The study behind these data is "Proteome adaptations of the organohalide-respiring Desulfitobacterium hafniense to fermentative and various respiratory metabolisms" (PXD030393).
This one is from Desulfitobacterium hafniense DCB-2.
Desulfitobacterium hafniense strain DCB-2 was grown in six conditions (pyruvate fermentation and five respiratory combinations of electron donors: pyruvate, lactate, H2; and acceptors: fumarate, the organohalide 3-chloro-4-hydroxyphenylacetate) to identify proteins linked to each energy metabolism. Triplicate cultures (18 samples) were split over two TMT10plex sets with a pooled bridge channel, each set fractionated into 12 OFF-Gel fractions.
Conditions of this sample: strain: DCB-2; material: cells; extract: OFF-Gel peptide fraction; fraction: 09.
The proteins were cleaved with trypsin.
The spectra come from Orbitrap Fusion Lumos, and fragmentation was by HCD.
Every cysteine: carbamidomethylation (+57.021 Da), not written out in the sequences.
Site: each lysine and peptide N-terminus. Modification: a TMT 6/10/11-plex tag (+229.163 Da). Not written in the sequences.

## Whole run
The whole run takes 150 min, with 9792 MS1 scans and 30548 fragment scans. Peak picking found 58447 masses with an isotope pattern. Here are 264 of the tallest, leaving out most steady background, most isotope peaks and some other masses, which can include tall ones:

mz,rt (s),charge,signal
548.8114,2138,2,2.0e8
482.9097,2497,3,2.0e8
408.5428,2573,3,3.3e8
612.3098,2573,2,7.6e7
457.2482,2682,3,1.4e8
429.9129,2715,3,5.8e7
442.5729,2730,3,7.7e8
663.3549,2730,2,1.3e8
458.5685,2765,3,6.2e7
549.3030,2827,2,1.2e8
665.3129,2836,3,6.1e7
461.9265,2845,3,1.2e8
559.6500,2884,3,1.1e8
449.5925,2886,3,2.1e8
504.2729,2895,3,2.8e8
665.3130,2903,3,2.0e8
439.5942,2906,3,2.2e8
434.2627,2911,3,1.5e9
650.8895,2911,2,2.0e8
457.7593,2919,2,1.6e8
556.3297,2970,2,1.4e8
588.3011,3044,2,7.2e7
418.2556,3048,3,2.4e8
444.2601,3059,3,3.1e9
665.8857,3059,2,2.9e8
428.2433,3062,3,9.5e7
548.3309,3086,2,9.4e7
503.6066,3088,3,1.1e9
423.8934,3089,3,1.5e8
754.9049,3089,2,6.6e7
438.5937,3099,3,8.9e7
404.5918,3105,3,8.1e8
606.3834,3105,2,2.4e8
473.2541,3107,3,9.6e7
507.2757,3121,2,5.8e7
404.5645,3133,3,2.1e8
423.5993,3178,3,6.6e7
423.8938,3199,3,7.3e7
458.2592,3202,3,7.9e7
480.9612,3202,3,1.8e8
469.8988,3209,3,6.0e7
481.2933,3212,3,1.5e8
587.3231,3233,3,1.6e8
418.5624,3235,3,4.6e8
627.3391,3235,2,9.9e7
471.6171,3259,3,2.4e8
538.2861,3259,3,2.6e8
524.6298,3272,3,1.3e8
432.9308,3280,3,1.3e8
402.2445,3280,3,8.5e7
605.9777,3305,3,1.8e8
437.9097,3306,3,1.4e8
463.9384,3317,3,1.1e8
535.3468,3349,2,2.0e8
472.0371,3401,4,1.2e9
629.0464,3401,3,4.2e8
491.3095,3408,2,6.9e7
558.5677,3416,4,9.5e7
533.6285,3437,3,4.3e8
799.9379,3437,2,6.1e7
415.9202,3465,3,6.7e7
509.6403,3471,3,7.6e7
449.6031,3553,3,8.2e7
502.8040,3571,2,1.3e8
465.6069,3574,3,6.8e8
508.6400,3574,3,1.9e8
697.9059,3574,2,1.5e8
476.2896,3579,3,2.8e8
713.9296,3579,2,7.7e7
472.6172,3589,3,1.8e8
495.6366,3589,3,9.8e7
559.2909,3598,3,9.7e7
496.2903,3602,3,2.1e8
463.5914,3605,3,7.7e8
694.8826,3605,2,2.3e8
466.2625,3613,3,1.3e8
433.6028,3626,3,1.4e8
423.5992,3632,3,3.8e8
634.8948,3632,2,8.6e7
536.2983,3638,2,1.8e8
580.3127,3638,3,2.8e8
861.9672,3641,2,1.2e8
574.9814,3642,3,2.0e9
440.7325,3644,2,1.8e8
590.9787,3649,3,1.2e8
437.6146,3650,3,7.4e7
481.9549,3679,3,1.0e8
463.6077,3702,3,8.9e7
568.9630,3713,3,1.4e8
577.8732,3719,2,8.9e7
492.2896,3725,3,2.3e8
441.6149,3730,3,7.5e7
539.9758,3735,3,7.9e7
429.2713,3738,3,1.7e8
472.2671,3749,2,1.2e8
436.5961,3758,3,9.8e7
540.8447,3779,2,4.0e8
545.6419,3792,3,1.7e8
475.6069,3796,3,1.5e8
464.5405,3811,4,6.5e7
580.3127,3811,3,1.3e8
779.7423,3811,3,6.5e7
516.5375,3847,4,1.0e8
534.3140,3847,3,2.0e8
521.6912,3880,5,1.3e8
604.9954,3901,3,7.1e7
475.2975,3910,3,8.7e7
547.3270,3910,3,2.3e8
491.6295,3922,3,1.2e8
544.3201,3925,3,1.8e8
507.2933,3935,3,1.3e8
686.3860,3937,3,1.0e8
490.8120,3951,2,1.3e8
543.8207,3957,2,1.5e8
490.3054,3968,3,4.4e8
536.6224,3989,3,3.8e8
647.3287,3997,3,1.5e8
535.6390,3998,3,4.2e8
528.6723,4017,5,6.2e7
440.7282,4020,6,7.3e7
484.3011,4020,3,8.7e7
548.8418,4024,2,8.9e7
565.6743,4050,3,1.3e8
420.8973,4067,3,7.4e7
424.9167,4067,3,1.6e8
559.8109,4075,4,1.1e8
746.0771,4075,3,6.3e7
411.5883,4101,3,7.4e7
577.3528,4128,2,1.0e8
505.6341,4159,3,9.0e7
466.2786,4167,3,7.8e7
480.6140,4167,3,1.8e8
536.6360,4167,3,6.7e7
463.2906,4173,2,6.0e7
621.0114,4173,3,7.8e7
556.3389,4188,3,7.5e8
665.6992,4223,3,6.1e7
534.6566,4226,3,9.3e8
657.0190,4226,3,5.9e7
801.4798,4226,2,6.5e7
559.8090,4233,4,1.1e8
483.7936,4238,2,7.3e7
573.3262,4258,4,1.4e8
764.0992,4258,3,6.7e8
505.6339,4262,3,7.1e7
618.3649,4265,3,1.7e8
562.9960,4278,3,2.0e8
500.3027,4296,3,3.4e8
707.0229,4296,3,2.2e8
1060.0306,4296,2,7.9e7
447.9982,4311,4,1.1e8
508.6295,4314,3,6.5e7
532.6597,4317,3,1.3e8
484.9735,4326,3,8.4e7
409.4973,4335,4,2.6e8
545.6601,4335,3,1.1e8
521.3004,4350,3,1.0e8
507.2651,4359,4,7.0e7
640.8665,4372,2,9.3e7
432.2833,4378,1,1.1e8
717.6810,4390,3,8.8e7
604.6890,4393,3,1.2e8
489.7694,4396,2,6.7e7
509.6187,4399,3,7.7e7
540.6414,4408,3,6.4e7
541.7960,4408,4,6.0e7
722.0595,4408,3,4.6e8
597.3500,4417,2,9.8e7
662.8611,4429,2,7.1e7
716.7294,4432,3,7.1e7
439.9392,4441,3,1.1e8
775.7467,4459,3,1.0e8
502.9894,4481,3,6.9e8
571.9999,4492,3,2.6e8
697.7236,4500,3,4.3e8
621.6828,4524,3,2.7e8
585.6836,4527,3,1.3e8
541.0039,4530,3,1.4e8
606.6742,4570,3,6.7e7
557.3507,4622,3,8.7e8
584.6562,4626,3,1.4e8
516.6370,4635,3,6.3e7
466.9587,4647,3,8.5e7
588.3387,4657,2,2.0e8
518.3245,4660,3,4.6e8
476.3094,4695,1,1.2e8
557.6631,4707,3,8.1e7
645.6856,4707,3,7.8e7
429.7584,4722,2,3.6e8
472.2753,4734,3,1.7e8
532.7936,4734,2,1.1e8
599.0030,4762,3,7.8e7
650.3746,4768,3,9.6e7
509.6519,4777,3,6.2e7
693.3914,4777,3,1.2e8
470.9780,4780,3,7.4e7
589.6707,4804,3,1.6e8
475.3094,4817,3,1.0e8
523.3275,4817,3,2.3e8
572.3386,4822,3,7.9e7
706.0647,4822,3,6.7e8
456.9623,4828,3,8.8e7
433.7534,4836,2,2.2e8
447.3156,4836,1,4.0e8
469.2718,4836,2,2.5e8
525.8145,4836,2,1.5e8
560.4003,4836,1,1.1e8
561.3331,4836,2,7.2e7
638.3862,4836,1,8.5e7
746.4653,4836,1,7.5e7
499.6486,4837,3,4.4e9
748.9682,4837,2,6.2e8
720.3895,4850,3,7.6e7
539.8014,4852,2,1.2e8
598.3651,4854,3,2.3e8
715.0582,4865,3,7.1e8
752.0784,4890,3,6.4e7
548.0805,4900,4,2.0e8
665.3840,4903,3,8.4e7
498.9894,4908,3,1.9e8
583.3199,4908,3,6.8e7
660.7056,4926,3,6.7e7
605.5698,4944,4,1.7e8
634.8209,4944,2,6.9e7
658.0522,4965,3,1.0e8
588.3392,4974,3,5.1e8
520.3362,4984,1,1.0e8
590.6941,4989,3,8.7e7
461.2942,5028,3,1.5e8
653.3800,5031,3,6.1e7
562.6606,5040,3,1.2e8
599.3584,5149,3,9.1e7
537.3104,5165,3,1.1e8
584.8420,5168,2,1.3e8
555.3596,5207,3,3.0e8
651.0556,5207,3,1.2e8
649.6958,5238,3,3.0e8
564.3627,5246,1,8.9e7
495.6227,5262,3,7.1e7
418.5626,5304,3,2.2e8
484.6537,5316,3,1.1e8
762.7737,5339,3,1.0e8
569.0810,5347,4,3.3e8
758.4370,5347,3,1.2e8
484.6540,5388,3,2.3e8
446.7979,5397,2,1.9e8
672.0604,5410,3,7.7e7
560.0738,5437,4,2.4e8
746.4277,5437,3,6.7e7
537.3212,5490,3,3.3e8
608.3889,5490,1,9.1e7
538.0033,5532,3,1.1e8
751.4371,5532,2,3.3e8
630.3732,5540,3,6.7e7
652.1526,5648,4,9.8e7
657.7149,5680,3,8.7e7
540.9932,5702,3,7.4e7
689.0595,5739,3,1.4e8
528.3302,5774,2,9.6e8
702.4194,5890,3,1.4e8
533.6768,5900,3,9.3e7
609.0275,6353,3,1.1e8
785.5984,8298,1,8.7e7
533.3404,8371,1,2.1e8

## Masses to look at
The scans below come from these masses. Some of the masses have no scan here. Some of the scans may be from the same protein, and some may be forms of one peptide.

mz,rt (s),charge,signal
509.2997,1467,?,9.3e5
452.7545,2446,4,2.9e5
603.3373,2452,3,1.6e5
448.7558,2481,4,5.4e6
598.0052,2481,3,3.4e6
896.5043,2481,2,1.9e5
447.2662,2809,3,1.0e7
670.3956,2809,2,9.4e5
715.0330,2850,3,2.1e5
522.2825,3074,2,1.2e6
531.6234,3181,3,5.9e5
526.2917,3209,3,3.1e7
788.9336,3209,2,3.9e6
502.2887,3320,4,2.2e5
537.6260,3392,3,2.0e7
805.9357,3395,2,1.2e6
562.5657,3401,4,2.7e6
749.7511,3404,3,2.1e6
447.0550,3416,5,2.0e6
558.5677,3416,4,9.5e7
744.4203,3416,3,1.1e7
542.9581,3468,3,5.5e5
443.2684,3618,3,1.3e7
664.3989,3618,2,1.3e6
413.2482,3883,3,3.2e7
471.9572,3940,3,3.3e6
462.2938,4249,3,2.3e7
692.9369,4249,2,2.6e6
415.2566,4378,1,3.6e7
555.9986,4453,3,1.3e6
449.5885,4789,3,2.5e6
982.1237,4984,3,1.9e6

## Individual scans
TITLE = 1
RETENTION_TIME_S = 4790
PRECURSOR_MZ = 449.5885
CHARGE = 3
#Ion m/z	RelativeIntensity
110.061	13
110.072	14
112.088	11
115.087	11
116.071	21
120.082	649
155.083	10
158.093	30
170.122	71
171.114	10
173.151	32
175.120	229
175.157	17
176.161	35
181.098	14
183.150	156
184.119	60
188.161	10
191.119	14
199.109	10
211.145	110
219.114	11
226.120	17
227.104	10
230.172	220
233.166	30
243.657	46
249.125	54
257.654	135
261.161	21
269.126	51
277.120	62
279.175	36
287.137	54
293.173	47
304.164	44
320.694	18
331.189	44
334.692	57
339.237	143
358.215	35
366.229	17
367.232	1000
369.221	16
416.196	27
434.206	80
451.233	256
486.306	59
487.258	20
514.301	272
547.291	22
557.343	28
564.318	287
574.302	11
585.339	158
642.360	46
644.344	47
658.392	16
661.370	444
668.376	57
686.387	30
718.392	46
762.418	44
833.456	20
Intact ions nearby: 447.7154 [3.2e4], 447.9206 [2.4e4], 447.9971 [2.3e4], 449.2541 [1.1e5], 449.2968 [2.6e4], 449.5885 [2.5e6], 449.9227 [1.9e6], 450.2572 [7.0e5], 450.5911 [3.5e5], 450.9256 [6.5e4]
Peak labels: 110.072 is immonium H | 112.088 is immonium R-17 | 120.082 is immonium F | 158.093 is y1-17 | 171.114 is internal TP-28 | 175.120 is y1 | 181.098 is internal TP-18 | 183.150 is internal PL-28 | 184.119 is b1^2 | 191.119 is internal FA-28 | 199.109 is internal TP | 211.145 is internal PL | 219.114 is internal FA | 226.120 is y3^2 | 230.172 is intact tag | 233.166 is internal LF-28 | 249.125 is internal FE-28 | 257.654 is b2^2 | 261.161 is internal LF | 277.120 is internal FE | 287.137 is y2-17 | 293.173 is b3^2 | 304.164 is y2 | 331.189 is y5^2 | 334.692 is b4-18^2 | 339.237 is a1 | 358.215 is internal PLF | 367.232 is b1 | 434.206 is y3-17 | 451.233 is y3 | 486.306 is a2 | 487.258 is internal PLFE | 514.301 is b2 | 547.291 is y4-17 | 557.343 is a3 | 564.318 is y4 | 585.339 is b3 | 644.344 is y5-17 | 658.392 is a4 | 661.370 is y5 | 668.376 is b4-18 | 686.387 is b4 | 762.418 is y6 | 833.456 is y7
Proposed peptide: HFATPLFER
Probability correct: 99%
Source protein: Transcriptional regulator, LysR family (Dhaf_0616, B8FV36)

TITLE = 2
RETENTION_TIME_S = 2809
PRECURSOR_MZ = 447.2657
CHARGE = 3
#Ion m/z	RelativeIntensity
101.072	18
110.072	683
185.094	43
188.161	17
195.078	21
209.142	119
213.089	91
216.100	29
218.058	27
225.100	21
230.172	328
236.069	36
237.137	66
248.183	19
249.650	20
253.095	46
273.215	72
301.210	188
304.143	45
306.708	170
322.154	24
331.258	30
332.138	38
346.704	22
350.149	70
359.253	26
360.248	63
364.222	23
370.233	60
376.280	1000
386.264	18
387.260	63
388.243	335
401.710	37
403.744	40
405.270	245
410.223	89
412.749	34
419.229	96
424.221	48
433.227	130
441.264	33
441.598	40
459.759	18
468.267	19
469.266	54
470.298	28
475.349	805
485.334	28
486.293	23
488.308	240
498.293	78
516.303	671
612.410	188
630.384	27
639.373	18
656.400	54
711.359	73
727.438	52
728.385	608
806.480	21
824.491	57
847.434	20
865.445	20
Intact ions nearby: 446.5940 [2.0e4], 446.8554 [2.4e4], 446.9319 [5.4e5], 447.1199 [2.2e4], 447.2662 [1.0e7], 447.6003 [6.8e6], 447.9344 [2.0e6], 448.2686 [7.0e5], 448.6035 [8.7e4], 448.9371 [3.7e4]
Peak labels: 101.072 is immonium Q | 110.072 is immonium H | 185.094 is internal PD-28 | 209.142 is internal HV-28 | 213.089 is internal PD | 216.100 is internal SQ | 225.100 is internal DH-28 | 230.172 is intact tag | 237.137 is internal HV | 253.095 is internal DH | 273.215 is a1 | 301.210 is b1 | 306.708 is y3^2 | 350.149 is internal PDH | 359.253 is y1-17 | 360.248 is a2 | 364.222 is y4^2 | 370.233 is b2-18 | 376.280 is y1 | 388.243 is b2 | 403.744 is y5-18^2 | 412.749 is y5^2 | 424.221 is b6-18^2 | 433.227 is b6^2 | 441.264 is parent-18^3 | 441.598 is parent-18^3 isotope | 468.267 is y6-17^2 | 475.349 is y2 | 488.308 is a3 | 498.293 is b3-18 | 516.303 is b3 | 612.410 is y3 | 711.359 is b5-17 | 727.438 is y4 | 728.385 is b5 | 806.480 is y5-18 | 824.491 is y5 | 847.434 is b6-18 | 865.445 is b6
Proposed peptide: ASQPDHVK
Probability correct: 99%
Source protein: Aldo/keto reductase (Dhaf_2893, B8FYJ3)

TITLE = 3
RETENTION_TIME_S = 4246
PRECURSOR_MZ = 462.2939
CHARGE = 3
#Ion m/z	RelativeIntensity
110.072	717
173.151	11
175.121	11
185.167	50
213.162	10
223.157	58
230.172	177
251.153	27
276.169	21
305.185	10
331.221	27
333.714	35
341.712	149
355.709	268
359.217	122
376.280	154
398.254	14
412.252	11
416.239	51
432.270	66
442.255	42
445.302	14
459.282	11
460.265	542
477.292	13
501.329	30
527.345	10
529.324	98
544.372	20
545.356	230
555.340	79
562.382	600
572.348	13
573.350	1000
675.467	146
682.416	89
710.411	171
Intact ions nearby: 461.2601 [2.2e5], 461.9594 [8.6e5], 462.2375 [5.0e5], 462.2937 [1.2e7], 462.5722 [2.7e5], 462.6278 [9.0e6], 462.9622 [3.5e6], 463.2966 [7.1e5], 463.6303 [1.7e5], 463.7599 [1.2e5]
Peak labels: 110.072 is immonium H | 185.167 is internal IV-28 | 213.162 is internal IV | 223.157 is y2-18^2 | 230.172 is intact tag | 251.153 is internal LH | 331.221 is a1 | 355.709 is b4^2 | 359.217 is b1 | 376.280 is y1 | 398.254 is y5-17^2 | 412.252 is b5^2 | 432.270 is a2 | 442.255 is b2-18 | 445.302 is y2-18 | 460.265 is b2 | 544.372 is y3-18 | 545.356 is a3 | 555.340 is b3-18 | 562.382 is y3 | 573.350 is b3 | 675.467 is y4 | 682.416 is a4 | 710.411 is b4
Proposed peptide: ETLHIVSK
Probability correct: 99%
Source protein: Aldo/keto reductase (Dhaf_2893, B8FYJ3)

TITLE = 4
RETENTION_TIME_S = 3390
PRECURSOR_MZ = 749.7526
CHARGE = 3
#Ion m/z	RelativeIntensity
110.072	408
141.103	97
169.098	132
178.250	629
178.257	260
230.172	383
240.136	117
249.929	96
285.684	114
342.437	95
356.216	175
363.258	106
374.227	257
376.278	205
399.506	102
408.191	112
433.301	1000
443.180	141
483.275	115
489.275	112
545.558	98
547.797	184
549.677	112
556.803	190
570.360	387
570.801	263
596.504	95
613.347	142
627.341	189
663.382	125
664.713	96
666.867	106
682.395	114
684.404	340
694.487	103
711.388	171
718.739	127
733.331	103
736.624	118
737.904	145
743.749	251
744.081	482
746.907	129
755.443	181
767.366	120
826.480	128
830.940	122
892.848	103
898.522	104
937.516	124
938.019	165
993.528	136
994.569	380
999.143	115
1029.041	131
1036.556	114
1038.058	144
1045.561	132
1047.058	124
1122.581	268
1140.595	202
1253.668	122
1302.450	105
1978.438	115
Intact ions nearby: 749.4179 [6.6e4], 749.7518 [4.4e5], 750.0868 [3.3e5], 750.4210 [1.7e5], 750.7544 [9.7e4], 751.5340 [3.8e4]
Peak labels: no ion series assigned
Proposed peptide: no confident match

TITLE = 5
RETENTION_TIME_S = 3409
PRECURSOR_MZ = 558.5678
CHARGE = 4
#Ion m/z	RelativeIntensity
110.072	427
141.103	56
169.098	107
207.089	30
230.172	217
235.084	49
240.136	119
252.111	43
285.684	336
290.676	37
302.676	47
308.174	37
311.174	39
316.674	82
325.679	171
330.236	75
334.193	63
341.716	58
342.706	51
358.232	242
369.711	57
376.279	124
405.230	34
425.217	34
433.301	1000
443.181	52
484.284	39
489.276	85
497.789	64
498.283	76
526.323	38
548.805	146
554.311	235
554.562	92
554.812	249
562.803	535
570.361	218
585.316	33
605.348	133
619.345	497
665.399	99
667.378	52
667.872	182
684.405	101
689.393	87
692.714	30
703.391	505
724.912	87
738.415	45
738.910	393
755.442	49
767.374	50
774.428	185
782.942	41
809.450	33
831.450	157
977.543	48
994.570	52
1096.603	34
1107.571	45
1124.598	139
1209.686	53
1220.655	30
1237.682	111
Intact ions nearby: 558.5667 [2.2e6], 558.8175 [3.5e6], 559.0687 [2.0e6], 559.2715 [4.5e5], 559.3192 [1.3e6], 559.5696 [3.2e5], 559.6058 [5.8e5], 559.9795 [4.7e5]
Peak labels: 110.072 is immonium H | 141.103 is internal PA-28 | 169.098 is internal PA | 230.172 is intact tag | 240.136 is internal PAA | 252.111 is internal NH | 285.684 is y3^2 | 311.174 is internal PAAA | 330.236 is a1 | 334.193 is y4-17^2 | 341.716 is b4^2 | 342.706 is y4^2 | 358.232 is b1 | 369.711 is y5-17^2 | 376.279 is y1 | 405.230 is y6-17^2 | 425.217 is internal PAAAN | 433.301 is y2 | 443.181 is internal PSEE | 489.276 is b7-18^2 | 497.789 is y8^2 | 498.283 is b7^2 | 526.323 is b3 | 554.311 is parent-17^4 | 554.562 is parent-17^4 isotope | 562.803 is b8^2 | 570.361 is y3 | 619.345 is b9^2 | 665.399 is b4-17 | 667.378 is y4-17 | 667.872 is b10^2 | 684.405 is y4 | 703.391 is b11^2 | 738.415 is y5-17 | 738.910 is b12^2 | 755.442 is y5 | 774.428 is b13^2 | 809.450 is y6-17 | 831.450 is b14^2 | 977.543 is b7-18 | 994.570 is y8 | 1096.603 is a8 | 1107.571 is b8-17 | 1124.598 is b8 | 1209.686 is a9 | 1220.655 is b9-17 | 1237.682 is b9
Proposed peptide: QPARPSEEIPAAANHGK
Probability correct: 99%
Source protein: Polymer-forming cytoskeletal protein (Dhaf_4436, B8FVN9)

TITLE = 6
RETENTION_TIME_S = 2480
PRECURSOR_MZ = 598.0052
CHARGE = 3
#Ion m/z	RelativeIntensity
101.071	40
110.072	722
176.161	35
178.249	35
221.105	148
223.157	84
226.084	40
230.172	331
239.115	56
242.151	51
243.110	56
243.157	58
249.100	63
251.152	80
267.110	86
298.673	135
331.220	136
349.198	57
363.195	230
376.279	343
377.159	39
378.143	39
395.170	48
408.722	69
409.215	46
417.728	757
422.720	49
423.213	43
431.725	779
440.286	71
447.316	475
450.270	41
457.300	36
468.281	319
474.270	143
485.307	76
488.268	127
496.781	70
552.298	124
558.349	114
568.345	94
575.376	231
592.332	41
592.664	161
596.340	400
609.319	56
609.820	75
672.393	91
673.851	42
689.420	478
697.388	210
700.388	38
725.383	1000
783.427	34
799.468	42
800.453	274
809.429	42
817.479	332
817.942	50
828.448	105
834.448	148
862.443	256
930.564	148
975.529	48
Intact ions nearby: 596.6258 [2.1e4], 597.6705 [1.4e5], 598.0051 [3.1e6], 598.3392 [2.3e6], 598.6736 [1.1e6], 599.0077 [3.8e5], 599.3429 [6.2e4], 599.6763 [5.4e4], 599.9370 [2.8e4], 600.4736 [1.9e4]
Peak labels: 101.071 is immonium Q | 110.072 is immonium H | 223.157 is internal HL-28 | 230.172 is intact tag | 239.115 is internal EH-28 | 242.151 is internal LQ | 243.110 is internal QN | 249.100 is internal EH-18 | 251.152 is internal HL | 267.110 is internal EH | 298.673 is b3^2 | 331.220 is b1 | 363.195 is b4^2 | 376.279 is y1 | 377.159 is internal HQE-18 | 395.170 is internal HQE | 422.720 is b5-18^2 | 423.213 is b5-17^2 | 431.725 is b5^2 | 440.286 is a2 | 447.316 is y2 | 450.270 is b2-18 | 468.281 is b2 | 488.268 is b6^2 | 552.298 is b7^2 | 558.349 is y3-17 | 568.345 is a3 | 575.376 is y3 | 592.332 is parent-17^3 | 596.340 is b3 | 609.319 is b8^2 | 609.820 is b8^2 isotope | 672.393 is y4-17 | 689.420 is y4 | 697.388 is a4 | 725.383 is b4 | 800.453 is y5-17 | 817.479 is y5 | 834.448 is a5 | 862.443 is b5 | 930.564 is y6 | 975.529 is b6
Proposed peptide: THQEHLQNQAK
Probability correct: 99%
Source protein: Endolytic murein transglycosylase (mltG, B8FQB6)

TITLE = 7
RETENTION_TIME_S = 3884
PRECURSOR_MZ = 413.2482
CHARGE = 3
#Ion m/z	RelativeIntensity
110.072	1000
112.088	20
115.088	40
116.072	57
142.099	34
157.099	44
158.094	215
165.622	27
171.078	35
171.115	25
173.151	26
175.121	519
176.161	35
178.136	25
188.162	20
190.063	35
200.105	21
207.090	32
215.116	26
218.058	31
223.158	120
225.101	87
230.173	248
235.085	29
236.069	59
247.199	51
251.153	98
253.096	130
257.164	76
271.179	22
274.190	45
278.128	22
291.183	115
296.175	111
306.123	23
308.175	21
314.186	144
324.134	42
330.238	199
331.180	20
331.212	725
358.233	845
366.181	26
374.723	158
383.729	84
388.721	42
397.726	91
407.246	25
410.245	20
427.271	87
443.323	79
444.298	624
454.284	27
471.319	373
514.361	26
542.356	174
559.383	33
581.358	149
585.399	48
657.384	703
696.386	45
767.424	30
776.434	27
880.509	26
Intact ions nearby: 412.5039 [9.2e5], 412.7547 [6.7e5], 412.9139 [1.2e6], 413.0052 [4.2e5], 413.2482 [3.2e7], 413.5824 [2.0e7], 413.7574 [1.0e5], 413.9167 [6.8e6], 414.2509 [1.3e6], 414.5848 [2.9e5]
Peak labels: 110.072 is immonium H | 112.088 is immonium R-17 | 157.099 is internal GV | 158.094 is y1-17 | 171.115 is internal LG | 175.121 is y1 | 223.158 is internal HL-28 | 225.101 is internal DH-28 | 230.173 is intact tag | 251.153 is internal HL | 253.096 is internal DH | 257.164 is y2-17 | 274.190 is y2 | 291.183 is y5^2 | 308.175 is internal HLG | 314.186 is y3-17 | 324.134 is internal ADH | 330.238 is a1 | 331.212 is y3 | 358.233 is b1 | 366.181 is internal DHL | 388.721 is b5-18^2 | 397.726 is b5^2 | 407.246 is parent-18^3 | 427.271 is y4-17 | 443.323 is a2 | 444.298 is y4 | 471.319 is b2 | 514.361 is a3 | 542.356 is b3 | 581.358 is y5 | 657.384 is b4 | 696.386 is y6 | 767.424 is y7 | 776.434 is b5-18 | 880.509 is y8
Proposed peptide: QLADHLGVR
Probability correct: 99%
Source protein: Transcriptional regulator, XRE family (Dhaf_1407, B8FNT8)

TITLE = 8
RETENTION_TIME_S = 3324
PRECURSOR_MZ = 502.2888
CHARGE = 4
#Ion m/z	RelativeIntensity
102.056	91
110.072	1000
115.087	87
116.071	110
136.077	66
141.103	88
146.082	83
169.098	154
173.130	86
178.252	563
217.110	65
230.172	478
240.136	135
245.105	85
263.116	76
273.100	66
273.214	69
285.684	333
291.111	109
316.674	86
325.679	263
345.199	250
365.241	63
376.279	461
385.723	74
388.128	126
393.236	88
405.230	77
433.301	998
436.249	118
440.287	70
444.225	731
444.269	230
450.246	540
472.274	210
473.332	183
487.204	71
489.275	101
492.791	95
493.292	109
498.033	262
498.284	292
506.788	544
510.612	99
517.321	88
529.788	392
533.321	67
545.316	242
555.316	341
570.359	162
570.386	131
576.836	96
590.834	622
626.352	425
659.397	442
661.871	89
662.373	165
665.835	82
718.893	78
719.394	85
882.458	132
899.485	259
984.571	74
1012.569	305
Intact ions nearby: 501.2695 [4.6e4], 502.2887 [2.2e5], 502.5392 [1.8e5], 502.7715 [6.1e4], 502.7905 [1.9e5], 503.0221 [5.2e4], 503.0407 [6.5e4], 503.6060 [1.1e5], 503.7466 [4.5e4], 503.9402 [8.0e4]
Relative to scan 5, this peptide measures about 225.12 Da lighter. The peaks in common include that scan's y1, y2, y3 and y3^2. Shifted by that mass, divided by the ion's charge: scan 5's b7^2 to 385.723 (b5^2 here), b8 to 899.485 (b6 here), b8^2 to 450.246 (b6^2 here), b9 to 1012.569 (b7 here), b9^2 to 506.788 (b7^2 here).
Peak labels: 102.056 is immonium E | 110.072 is immonium H | 141.103 is internal PA-28 | 169.098 is internal PA | 230.172 is intact tag | 240.136 is internal PAA | 273.214 is a1 | 285.684 is y3^2 | 376.279 is y1 | 385.723 is b5^2 | 405.230 is y6-17^2 | 433.301 is y2 | 440.287 is b2-17 | 450.246 is b6^2 | 489.275 is y8-17^2 | 498.033 is parent-17^4 | 498.284 is parent-17^4 isotope | 506.788 is b7^2 | 555.316 is b8^2 | 570.359 is y3 | 590.834 is b9^2 | 626.352 is b10^2 | 661.871 is b11^2 | 718.893 is b12^2 | 719.394 is b12^2 isotope | 882.458 is b6-17 | 899.485 is b6 | 984.571 is a7 | 1012.569 is b7
Proposed peptide: ARPSEEIPAAANHGK
Probability correct: 99%
Source protein: Polymer-forming cytoskeletal protein (Dhaf_4436, B8FVN9)

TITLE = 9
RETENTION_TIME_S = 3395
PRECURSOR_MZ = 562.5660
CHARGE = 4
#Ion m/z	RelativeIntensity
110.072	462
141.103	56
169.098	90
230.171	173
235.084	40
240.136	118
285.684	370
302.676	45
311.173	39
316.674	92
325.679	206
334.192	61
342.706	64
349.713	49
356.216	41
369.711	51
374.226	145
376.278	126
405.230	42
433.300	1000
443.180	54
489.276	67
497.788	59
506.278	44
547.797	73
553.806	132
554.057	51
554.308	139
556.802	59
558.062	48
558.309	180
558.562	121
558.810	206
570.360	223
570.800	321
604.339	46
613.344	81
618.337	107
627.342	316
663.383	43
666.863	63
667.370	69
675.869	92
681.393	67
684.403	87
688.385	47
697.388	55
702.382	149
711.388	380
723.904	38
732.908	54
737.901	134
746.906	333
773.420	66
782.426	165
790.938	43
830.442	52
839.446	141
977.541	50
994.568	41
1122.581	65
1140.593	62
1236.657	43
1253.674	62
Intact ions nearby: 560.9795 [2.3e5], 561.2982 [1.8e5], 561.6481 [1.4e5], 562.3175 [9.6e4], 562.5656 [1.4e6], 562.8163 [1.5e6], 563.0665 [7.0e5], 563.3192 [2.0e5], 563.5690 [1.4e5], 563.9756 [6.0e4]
Peak labels: no ion series assigned
Proposed peptide: no peptide assigned

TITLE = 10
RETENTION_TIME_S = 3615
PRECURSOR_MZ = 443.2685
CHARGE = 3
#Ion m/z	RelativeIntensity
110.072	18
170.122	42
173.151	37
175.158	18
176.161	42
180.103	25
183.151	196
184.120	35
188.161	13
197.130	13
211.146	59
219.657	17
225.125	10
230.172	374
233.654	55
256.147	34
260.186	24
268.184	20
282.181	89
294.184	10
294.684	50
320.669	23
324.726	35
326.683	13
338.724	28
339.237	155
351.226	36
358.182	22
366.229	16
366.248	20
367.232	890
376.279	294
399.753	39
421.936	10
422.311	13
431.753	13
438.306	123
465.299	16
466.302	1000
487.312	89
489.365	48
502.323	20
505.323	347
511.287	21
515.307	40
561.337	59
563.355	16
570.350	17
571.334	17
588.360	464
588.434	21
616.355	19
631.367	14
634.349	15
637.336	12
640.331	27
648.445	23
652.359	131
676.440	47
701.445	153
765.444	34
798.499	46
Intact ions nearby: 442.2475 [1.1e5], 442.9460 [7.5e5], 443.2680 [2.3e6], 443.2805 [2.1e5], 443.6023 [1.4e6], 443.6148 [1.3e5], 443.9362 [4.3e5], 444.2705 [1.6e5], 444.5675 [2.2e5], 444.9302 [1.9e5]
Peak labels: 110.072 is immonium H | 183.151 is internal PL-28 | 184.120 is b1^2 | 197.130 is internal VP | 211.146 is internal PL | 230.172 is intact tag | 233.654 is b2^2 | 282.181 is b3^2 | 294.684 is y3-64^2 | 326.683 is y3^2 | 338.724 is b4^2 | 339.237 is a1 | 358.182 is internal PLM[Oxidation] | 367.232 is b1 | 376.279 is y1 | 399.753 is y5-64^2 | 421.936 is parent-64^3 | 431.753 is y5^2 | 438.306 is a2 | 466.302 is b2 | 487.312 is y2-18 | 505.323 is y2 | 563.355 is b3 | 588.360 is y3-64 | 634.349 is y3-18 | 648.445 is a4 | 652.359 is y3 | 676.440 is b4 | 701.445 is y4-64 | 765.444 is y4 | 798.499 is y5-64
Proposed peptide: HVPLM[Oxidation]EK
Probability correct: 99%
Source protein: Polysaccharide biosynthesis protein CapD (Dhaf_4505, B8FWK8)

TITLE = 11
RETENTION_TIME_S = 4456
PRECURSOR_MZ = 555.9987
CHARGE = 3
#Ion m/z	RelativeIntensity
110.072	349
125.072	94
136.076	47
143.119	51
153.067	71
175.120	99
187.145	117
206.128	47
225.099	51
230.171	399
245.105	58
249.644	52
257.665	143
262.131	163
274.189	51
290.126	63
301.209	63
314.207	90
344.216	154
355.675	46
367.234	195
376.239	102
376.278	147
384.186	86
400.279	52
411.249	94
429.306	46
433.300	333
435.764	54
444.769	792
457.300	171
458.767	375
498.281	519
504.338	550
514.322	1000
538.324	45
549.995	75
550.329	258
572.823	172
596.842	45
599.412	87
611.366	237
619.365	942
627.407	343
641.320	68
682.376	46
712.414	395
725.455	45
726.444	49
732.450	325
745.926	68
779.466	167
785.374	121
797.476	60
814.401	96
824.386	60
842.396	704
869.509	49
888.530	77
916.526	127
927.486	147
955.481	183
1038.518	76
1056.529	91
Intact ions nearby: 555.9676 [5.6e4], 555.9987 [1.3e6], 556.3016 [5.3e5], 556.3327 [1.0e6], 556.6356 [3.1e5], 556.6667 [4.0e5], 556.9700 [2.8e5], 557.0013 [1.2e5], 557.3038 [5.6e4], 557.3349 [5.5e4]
Peak labels: 230.171 is intact tag | 301.209 is b1 | 376.278 is y1 | 400.279 is b2 | 514.322 is b3 | 682.376 is y11^2
Proposed peptide: AVNPTSIM[Oxidation]GATK as its M+2 isotope
Probability correct: 30%
Source protein: Polysaccharide biosynthesis protein CapD (Dhaf_4505, B8FWK8), if the peptide is right

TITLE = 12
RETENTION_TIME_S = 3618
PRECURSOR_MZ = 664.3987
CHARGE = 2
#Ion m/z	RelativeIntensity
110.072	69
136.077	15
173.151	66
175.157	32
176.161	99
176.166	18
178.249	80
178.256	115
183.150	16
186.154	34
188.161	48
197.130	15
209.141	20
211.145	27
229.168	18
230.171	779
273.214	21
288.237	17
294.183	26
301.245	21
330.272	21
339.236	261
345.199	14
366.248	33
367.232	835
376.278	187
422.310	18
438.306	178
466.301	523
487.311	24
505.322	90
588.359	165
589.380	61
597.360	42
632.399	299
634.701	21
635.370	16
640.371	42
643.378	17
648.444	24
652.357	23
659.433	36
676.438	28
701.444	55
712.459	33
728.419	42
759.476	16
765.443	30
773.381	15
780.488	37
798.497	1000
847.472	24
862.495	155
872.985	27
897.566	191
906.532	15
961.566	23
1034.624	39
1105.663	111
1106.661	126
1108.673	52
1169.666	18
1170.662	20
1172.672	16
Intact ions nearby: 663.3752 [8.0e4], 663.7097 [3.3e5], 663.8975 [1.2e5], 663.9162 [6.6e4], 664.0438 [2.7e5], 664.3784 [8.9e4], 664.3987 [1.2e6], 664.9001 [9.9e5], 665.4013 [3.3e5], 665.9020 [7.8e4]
Same neutral mass as scan 10, in a different charge state and at about the same time. Shared peaks include scan 10's b1, b2, b4, y1, y2, y3 and y4.
Peak labels: 110.072 is immonium H | 230.171 is intact tag | 339.236 is a1 | 367.232 is b1 | 376.278 is y1 | 438.306 is a2 | 466.301 is b2 | 487.311 is y2-18 | 505.322 is y2 | 588.359 is y3-64 | 632.399 is parent-64^2 | 648.444 is a4 | 652.357 is y3 | 676.438 is b4 | 701.444 is y4-64 | 759.476 is b5-64 | 765.443 is y4 | 798.497 is y5-64 | 862.495 is y5 | 897.566 is y6-64 | 961.566 is y6
Proposed peptide: HVPLM[Oxidation]EK
Probability correct: 99%
Source protein: Polysaccharide biosynthesis protein CapD (Dhaf_4505, B8FWK8)

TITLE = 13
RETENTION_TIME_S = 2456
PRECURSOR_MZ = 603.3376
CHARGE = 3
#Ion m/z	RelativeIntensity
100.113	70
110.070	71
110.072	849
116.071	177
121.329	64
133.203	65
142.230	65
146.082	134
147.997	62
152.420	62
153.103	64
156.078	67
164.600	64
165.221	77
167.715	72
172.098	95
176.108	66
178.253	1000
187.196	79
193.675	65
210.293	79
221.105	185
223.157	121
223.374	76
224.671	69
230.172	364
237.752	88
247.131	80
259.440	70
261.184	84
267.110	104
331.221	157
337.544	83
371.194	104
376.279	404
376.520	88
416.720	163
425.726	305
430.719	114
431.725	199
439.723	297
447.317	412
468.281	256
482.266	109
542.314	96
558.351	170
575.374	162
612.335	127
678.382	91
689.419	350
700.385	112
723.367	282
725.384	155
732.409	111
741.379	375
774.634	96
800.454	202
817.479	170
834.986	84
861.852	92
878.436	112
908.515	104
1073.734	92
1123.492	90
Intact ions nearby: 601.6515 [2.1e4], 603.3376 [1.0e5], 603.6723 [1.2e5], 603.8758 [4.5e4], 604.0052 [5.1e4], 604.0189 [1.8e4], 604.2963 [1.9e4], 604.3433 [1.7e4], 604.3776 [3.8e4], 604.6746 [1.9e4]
Peak labels: 110.072 is immonium H | 230.172 is intact tag | 267.110 is internal EH | 331.221 is b1 | 371.194 is b4^2 | 376.279 is y1 | 430.719 is b5-18^2 | 439.723 is b5^2 | 447.317 is y2 | 558.351 is y3-17 | 575.374 is y3 | 612.335 is b3 | 689.419 is y4 | 723.367 is b4-18 | 741.379 is b4 | 800.454 is y5-17 | 817.479 is y5 | 878.436 is b5
Proposed peptide: TH[Oxidation]QEHLQNQAK
Probability correct: 30%
Other contenders: THQEH[Oxidation]LQNQAK [5%]
Same sequence; the site is what is uncertain.
Source protein: Endolytic murein transglycosylase (mltG, B8FQB6), if the peptide is right

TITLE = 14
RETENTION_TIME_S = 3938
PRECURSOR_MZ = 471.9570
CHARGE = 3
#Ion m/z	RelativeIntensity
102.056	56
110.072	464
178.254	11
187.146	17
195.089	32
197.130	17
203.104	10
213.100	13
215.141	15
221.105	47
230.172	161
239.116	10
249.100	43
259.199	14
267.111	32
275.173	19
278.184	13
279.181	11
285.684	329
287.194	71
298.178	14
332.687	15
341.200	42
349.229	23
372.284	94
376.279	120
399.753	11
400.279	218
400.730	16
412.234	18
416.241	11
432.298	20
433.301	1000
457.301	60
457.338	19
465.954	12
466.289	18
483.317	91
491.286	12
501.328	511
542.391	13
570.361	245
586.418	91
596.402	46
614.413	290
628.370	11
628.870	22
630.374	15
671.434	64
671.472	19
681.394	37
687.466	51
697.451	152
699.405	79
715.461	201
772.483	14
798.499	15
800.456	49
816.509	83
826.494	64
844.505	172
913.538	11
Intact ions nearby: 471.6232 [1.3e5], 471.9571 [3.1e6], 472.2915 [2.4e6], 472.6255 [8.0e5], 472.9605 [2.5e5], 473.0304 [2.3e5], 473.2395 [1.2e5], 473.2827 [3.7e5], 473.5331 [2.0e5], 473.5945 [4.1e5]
Peak labels: 102.056 is immonium E | 110.072 is immonium H | 187.146 is internal IT-28 | 195.089 is internal HG | 197.130 is internal IT-18 | 215.141 is internal IT | 230.172 is intact tag | 239.116 is internal EH-28 | 249.100 is internal EH-18 | 259.199 is a1 | 267.111 is internal EH | 285.684 is y3^2 | 287.194 is b1 | 341.200 is y4-18^2 | 372.284 is a2 | 376.279 is y1 | 400.279 is b2 | 400.730 is y5^2 | 433.301 is y2 | 465.954 is parent-18^3 | 466.289 is parent-18^3 isotope | 483.317 is b3-18 | 491.286 is b7^2 | 501.328 is b3 | 570.361 is y3 | 586.418 is a4 | 596.402 is b4-18 | 614.413 is b4 | 681.394 is y4-18 | 687.466 is a5 | 697.451 is b5-18 | 699.405 is y4 | 715.461 is b5 | 800.456 is y5 | 816.509 is a6 | 826.494 is b6-18 | 844.505 is b6 | 913.538 is y6
Proposed peptide: GITLTEHGK
Probability correct: 99%
Source protein: Transcriptional regulator, LysR family (Dhaf_0616, B8FV36)

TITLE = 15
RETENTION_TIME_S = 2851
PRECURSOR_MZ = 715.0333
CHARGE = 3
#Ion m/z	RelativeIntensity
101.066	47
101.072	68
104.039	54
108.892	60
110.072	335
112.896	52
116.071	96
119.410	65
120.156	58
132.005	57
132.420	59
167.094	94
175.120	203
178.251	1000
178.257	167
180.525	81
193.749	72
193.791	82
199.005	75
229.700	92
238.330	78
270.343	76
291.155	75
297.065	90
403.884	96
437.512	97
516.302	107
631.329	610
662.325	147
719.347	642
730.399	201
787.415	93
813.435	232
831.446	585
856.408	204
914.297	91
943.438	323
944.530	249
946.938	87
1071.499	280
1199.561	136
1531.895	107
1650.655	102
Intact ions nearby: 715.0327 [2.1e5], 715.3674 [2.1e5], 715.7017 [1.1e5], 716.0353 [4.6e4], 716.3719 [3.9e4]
Peak labels: 101.072 is immonium Q | 110.072 is immonium H | 175.120 is y1 | 516.302 is b3 | 631.329 is b4 | 662.325 is y7 | 719.347 is y8 | 730.399 is b5 | 813.435 is b6-18 | 831.446 is b6 | 856.408 is y9 | 943.438 is y10 | 944.530 is b7 | 1071.499 is y11 | 1199.561 is y12
Proposed peptide: TGQDVTIQQSHGGSGSQAR
Probability correct: 99%
Source protein: Sulfate-binding protein (Dhaf_4118, B8FTN5)

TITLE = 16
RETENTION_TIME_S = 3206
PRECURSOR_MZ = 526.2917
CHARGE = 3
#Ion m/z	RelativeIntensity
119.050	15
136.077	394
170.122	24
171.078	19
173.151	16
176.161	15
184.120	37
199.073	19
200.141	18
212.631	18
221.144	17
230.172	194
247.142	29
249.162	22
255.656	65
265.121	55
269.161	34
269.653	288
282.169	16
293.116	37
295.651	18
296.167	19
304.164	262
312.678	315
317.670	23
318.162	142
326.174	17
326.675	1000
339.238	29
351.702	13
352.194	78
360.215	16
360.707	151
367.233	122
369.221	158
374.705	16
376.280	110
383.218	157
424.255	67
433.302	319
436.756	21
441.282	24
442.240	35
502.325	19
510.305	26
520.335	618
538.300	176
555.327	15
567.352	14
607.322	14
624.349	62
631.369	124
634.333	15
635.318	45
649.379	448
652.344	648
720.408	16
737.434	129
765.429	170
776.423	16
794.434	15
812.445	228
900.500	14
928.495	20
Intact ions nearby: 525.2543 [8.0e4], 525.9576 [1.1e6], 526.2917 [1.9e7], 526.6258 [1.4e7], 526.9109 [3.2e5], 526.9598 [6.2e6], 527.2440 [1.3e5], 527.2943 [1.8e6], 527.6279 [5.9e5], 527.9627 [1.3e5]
Peak labels: 136.077 is immonium Y | 184.120 is b1^2 | 212.631 is b2^2 | 230.172 is intact tag | 265.121 is internal YE-28 | 269.653 is b3^2 | 293.116 is internal YE | 317.670 is b4-18^2 | 318.162 is b4-17^2 | 326.675 is b4^2 | 339.238 is a1 | 367.233 is b1 | 374.705 is b5-17^2 | 376.280 is y1 | 383.218 is b5^2 | 424.255 is b2 | 433.302 is y2 | 502.325 is y3-18 | 510.305 is a3 | 520.335 is y3 | 538.300 is b3 | 624.349 is a4 | 631.369 is y4-18 | 634.333 is b4-18 | 635.318 is b4-17 | 649.379 is y4 | 652.344 is b4 | 737.434 is a5 | 765.429 is b5 | 794.434 is y5-18 | 812.445 is y5 | 900.500 is a6 | 928.495 is b6
Proposed peptide: HGNNLYESGK
Probability correct: 99%
Source protein: Hydro-lyase, Fe-S type, tartrate/fumarate subfamily, beta subunit (Dhaf_4396, B8FVJ9)

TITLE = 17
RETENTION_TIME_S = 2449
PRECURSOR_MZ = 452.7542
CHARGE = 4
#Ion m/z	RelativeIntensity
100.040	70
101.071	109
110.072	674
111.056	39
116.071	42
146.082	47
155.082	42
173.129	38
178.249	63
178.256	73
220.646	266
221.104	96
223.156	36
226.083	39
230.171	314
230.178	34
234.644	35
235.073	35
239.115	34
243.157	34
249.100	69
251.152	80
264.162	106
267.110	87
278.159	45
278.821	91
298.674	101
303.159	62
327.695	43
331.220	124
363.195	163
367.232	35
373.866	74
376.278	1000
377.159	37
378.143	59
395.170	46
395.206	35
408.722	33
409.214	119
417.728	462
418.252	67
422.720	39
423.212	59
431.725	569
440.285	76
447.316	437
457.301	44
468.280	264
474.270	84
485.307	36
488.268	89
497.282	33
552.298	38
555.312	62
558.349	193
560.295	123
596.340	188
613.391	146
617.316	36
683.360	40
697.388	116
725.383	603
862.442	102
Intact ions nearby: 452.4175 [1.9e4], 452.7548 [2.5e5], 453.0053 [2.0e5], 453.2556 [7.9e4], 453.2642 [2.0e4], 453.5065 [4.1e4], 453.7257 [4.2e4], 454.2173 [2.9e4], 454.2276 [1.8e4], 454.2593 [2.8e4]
Peak labels: no ion series assigned
Proposed peptide: no reliable match

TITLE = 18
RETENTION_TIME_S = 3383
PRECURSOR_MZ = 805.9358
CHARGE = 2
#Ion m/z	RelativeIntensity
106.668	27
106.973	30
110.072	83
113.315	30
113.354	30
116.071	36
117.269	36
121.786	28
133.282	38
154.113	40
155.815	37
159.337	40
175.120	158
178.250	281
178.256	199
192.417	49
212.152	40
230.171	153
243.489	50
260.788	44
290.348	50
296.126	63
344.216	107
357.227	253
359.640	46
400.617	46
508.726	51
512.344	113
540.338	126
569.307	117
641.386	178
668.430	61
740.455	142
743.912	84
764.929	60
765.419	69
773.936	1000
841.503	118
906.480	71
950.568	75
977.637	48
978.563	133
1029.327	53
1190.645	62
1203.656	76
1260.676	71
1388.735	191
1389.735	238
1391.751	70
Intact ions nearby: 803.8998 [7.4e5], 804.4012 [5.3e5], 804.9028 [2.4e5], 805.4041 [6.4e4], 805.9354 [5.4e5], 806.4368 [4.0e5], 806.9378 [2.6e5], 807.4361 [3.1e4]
Peak labels: 110.072 is immonium H | 175.120 is y1 | 230.171 is intact tag | 344.216 is b2 | 357.227 is y3-64 | 512.344 is a4 | 540.338 is b4 | 569.307 is y5-64 | 641.386 is b5 | 740.455 is b6 | 773.936 is parent-64^2 | 841.503 is b7 | 906.480 is y8-64 | 950.568 is a8 | 978.563 is b8 | 1190.645 is b10 | 1203.656 is y11-64 | 1260.676 is y12-64
Proposed peptide: GGPVTVTHPDM[Oxidation]VR
Probability correct: 99%
Source protein: Polysaccharide biosynthesis protein CapD (Dhaf_4505, B8FWK8)

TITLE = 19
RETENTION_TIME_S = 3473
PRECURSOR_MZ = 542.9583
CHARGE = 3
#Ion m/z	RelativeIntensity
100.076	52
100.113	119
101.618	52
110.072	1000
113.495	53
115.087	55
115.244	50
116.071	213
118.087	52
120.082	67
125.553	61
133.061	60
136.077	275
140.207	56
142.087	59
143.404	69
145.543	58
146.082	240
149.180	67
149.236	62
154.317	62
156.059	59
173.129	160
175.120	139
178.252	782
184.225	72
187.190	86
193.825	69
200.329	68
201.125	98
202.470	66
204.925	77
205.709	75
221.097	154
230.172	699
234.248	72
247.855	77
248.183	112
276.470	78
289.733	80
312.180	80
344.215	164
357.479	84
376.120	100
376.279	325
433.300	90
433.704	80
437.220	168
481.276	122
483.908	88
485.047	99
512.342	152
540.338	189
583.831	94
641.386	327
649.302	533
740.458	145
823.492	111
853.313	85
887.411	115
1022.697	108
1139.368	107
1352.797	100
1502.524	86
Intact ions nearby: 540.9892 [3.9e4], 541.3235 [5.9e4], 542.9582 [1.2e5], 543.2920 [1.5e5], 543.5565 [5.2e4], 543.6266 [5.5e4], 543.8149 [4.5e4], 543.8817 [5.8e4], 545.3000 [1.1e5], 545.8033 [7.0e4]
Compared with scan 18, this peptide measures about 16.00 Da heavier. Recurring here: scan 18's b2, b4, b5, b6 and y1.
Peak labels: 110.072 is immonium H | 175.120 is y1 | 230.172 is intact tag | 344.215 is b2 | 376.120 is internal PDM[Dioxidation] | 437.220 is y3 | 512.342 is a4 | 540.338 is b4 | 641.386 is b5 | 649.302 is y5 | 740.458 is b6 | 823.492 is b7-18 | 887.411 is y7
Proposed peptide: GGPVTVTHPDM[Dioxidation]VR
Probability correct: 90%
Source protein: Polysaccharide biosynthesis protein CapD (Dhaf_4505, B8FWK8)

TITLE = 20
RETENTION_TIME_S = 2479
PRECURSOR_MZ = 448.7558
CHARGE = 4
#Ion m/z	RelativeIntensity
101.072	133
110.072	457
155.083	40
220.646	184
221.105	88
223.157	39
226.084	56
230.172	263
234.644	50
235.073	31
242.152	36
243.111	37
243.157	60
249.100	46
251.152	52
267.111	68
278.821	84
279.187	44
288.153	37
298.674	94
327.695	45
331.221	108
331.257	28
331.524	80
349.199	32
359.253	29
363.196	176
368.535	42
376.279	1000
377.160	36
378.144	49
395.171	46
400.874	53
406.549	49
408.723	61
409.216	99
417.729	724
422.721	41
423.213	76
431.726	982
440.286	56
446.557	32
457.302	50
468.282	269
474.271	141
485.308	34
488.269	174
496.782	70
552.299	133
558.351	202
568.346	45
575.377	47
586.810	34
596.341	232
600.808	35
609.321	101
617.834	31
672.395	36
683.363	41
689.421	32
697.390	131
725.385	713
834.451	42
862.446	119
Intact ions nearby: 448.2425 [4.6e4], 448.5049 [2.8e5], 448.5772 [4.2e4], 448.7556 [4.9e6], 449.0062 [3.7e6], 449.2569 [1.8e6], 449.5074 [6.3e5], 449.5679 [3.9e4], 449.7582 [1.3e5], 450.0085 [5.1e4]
The same neutral mass as scan 6, at another charge and at about the same time. The peaks in common include scan 6's b5, b5^2, b6^2, b7^2, b8^2, y1, y3 and y4.
Peak labels: 101.072 is immonium Q | 110.072 is immonium H | 223.157 is internal HL-28 | 230.172 is intact tag | 234.644 is b2^2 | 242.152 is internal LQ | 243.111 is internal QN | 249.100 is internal EH-18 | 251.152 is internal HL | 267.111 is internal EH | 288.153 is b5^3 | 298.674 is b3^2 | 331.221 is b1 | 359.253 is y1-17 | 363.196 is b4^2 | 368.535 is b7^3 | 376.279 is y1 | 377.160 is internal HQE-18 | 395.171 is internal HQE | 406.549 is b8^3 | 422.721 is b5-18^2 | 423.213 is b5-17^2 | 431.726 is b5^2 | 440.286 is a2 | 468.282 is b2 | 488.269 is b6^2 | 552.299 is b7^2 | 558.351 is y3-17 | 568.346 is a3 | 575.377 is y3 | 596.341 is b3 | 600.808 is b8-17^2 | 609.321 is b8^2 | 672.395 is y4-17 | 689.421 is y4 | 697.390 is a4 | 725.385 is b4 | 834.451 is a5 | 862.446 is b5
Proposed peptide: THQEHLQNQAK
Probability correct: 99%
Source protein: Endolytic murein transglycosylase (mltG, B8FQB6)

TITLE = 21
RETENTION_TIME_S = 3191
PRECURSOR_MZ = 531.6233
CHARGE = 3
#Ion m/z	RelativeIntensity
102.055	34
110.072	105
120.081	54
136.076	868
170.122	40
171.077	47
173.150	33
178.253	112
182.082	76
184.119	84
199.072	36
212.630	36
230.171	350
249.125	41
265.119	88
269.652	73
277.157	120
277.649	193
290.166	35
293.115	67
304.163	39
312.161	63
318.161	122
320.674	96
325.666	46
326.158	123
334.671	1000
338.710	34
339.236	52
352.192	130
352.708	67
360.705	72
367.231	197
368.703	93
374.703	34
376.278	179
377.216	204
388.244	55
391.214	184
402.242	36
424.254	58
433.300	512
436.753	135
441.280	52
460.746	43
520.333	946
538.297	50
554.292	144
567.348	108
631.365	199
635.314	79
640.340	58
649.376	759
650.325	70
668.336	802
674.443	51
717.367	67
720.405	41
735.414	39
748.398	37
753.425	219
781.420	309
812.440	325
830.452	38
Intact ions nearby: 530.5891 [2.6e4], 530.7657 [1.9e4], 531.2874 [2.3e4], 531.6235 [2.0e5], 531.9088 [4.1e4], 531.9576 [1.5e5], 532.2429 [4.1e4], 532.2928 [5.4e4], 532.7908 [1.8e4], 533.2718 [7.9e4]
Peak labels: no ion series assigned
Proposed peptide: no peptide assigned

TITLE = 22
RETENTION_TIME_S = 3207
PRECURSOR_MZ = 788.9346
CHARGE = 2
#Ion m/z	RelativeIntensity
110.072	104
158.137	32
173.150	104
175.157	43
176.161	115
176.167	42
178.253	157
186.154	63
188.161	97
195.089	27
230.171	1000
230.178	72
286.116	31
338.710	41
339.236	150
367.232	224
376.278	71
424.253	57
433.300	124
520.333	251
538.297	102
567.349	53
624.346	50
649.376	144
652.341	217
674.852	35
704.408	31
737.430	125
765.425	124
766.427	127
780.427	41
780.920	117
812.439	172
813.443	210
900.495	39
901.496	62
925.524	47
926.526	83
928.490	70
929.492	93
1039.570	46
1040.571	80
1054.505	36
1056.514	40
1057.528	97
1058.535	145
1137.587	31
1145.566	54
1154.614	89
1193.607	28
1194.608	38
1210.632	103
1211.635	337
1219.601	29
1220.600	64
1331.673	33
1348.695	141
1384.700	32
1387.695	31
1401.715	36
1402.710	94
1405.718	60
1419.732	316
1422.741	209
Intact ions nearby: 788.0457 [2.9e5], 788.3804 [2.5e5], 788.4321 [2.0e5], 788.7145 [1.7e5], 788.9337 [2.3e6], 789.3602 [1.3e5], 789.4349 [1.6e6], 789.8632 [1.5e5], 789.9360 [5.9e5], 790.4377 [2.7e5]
The same neutral mass as scan 16, at another charge and at about the same time. The peaks in common include scan 16's b4, b5, b6, y1, y2, y3, y4 and y5.
Peak labels: 110.072 is immonium H | 230.171 is intact tag | 286.116 is internal GNN | 339.236 is a1 | 367.232 is b1 | 376.278 is y1 | 424.253 is b2 | 433.300 is y2 | 520.333 is y3 | 538.297 is b3 | 624.346 is a4 | 649.376 is y4 | 652.341 is b4 | 737.430 is a5 | 765.425 is b5 | 780.427 is parent-17^2 | 812.439 is y5 | 900.495 is a6 | 925.524 is y6 | 928.490 is b6 | 1039.570 is y7 | 1057.528 is b7 | 1193.607 is y9-17 | 1194.608 is y9-17 isotope | 1210.632 is y9
Proposed peptide: HGNNLYESGK
Probability correct: 99%
Source protein: Hydro-lyase, Fe-S type, tartrate/fumarate subfamily, beta subunit (Dhaf_4396, B8FVJ9)

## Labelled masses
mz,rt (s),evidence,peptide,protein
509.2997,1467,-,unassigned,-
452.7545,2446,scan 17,unassigned,-
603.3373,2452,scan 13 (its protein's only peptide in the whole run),TH[Oxidation]QEHLQNQAK (only a guess),"mltG, if the peptide is right (rests on one peptide)"
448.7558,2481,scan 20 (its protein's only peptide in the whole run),THQEHLQNQAK,mltG (rests on one peptide)
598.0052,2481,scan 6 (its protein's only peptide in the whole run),THQEHLQNQAK,mltG (rests on one peptide)
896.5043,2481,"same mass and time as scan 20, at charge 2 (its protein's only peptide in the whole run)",THQEHLQNQAK,mltG (rests on one peptide)
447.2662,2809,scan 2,ASQPDHVK,Aldo/keto reductase (B8FYJ3)
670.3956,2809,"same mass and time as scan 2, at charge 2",ASQPDHVK,Aldo/keto reductase (B8FYJ3)
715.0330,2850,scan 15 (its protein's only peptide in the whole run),TGQDVTIQQSHGGSGSQAR,Sulfate-binding protein (B8FTN5) (rests on one peptide)
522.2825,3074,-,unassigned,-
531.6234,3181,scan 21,unassigned,-
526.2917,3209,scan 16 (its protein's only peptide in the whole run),HGNNLYESGK,"Hydro-lyase, Fe-S type, tartrate/fumarate subfamily, beta subunit (B8FVJ9) (rests on one peptide)"
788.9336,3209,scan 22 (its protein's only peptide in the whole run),HGNNLYESGK,"Hydro-lyase, Fe-S type, tartrate/fumarate subfamily, beta subunit (B8FVJ9) (rests on one peptide)"
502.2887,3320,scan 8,ARPSEEIPAAANHGK,Polymer-forming cytoskeletal protein (B8FVN9)
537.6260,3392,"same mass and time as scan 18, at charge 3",GGPVTVTHPDM[Oxidation]VR,Polysaccharide biosynthesis protein CapD (B8FWK8)
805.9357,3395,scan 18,GGPVTVTHPDM[Oxidation]VR,Polysaccharide biosynthesis protein CapD (B8FWK8)
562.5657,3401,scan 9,unassigned,-
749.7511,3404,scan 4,unassigned,-
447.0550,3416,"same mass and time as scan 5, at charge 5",QPARPSEEIPAAANHGK,Polymer-forming cytoskeletal protein (B8FVN9)
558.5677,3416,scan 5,QPARPSEEIPAAANHGK,Polymer-forming cytoskeletal protein (B8FVN9)
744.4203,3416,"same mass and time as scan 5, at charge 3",QPARPSEEIPAAANHGK,Polymer-forming cytoskeletal protein (B8FVN9)
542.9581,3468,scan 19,GGPVTVTHPDM[Dioxidation]VR,Polysaccharide biosynthesis protein CapD (B8FWK8)
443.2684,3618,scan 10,HVPLM[Oxidation]EK,Polysaccharide biosynthesis protein CapD (B8FWK8)
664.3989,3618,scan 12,HVPLM[Oxidation]EK,Polysaccharide biosynthesis protein CapD (B8FWK8)
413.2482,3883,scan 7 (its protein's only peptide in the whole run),QLADHLGVR,"Transcriptional regulator, XRE family (B8FNT8) (rests on one peptide)"
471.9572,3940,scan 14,GITLTEHGK,"Transcriptional regulator, LysR family (B8FV36)"
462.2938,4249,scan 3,ETLHIVSK,Aldo/keto reductase (B8FYJ3)
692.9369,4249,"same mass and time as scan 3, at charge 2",ETLHIVSK,Aldo/keto reductase (B8FYJ3)
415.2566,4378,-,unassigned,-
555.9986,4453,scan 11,AVNPTSIM[Oxidation]GATK as its M+2 isotope (only a guess),"Polysaccharide biosynthesis protein CapD (B8FWK8), if the peptide is right"
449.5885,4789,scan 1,HFATPLFER,"Transcriptional regulator, LysR family (B8FV36)"
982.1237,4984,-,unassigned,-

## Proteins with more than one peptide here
- Scans 1 and 14: 2 peptides of Transcriptional regulator, LysR family (Dhaf_0616, B8FV36). These scans cover residues 42-50 and 54-62 of its 302 residues.
- Scans 2 and 3: 2 peptides of Aldo/keto reductase (Dhaf_2893, B8FYJ3). These scans cover residues 78-85 and 248-255 of its 289 residues.
- Scans 5 and 8: 2 peptides of Polymer-forming cytoskeletal protein (Dhaf_4436, B8FVN9). These scans cover residues 127-143 of its 187 residues.
- Scans 10, 12, 18 and 19: 2 peptides of Polysaccharide biosynthesis protein CapD (Dhaf_4505, B8FWK8). These scans cover residues 361-367 and 458-470 of its 610 residues. Scan 11 may belong here too.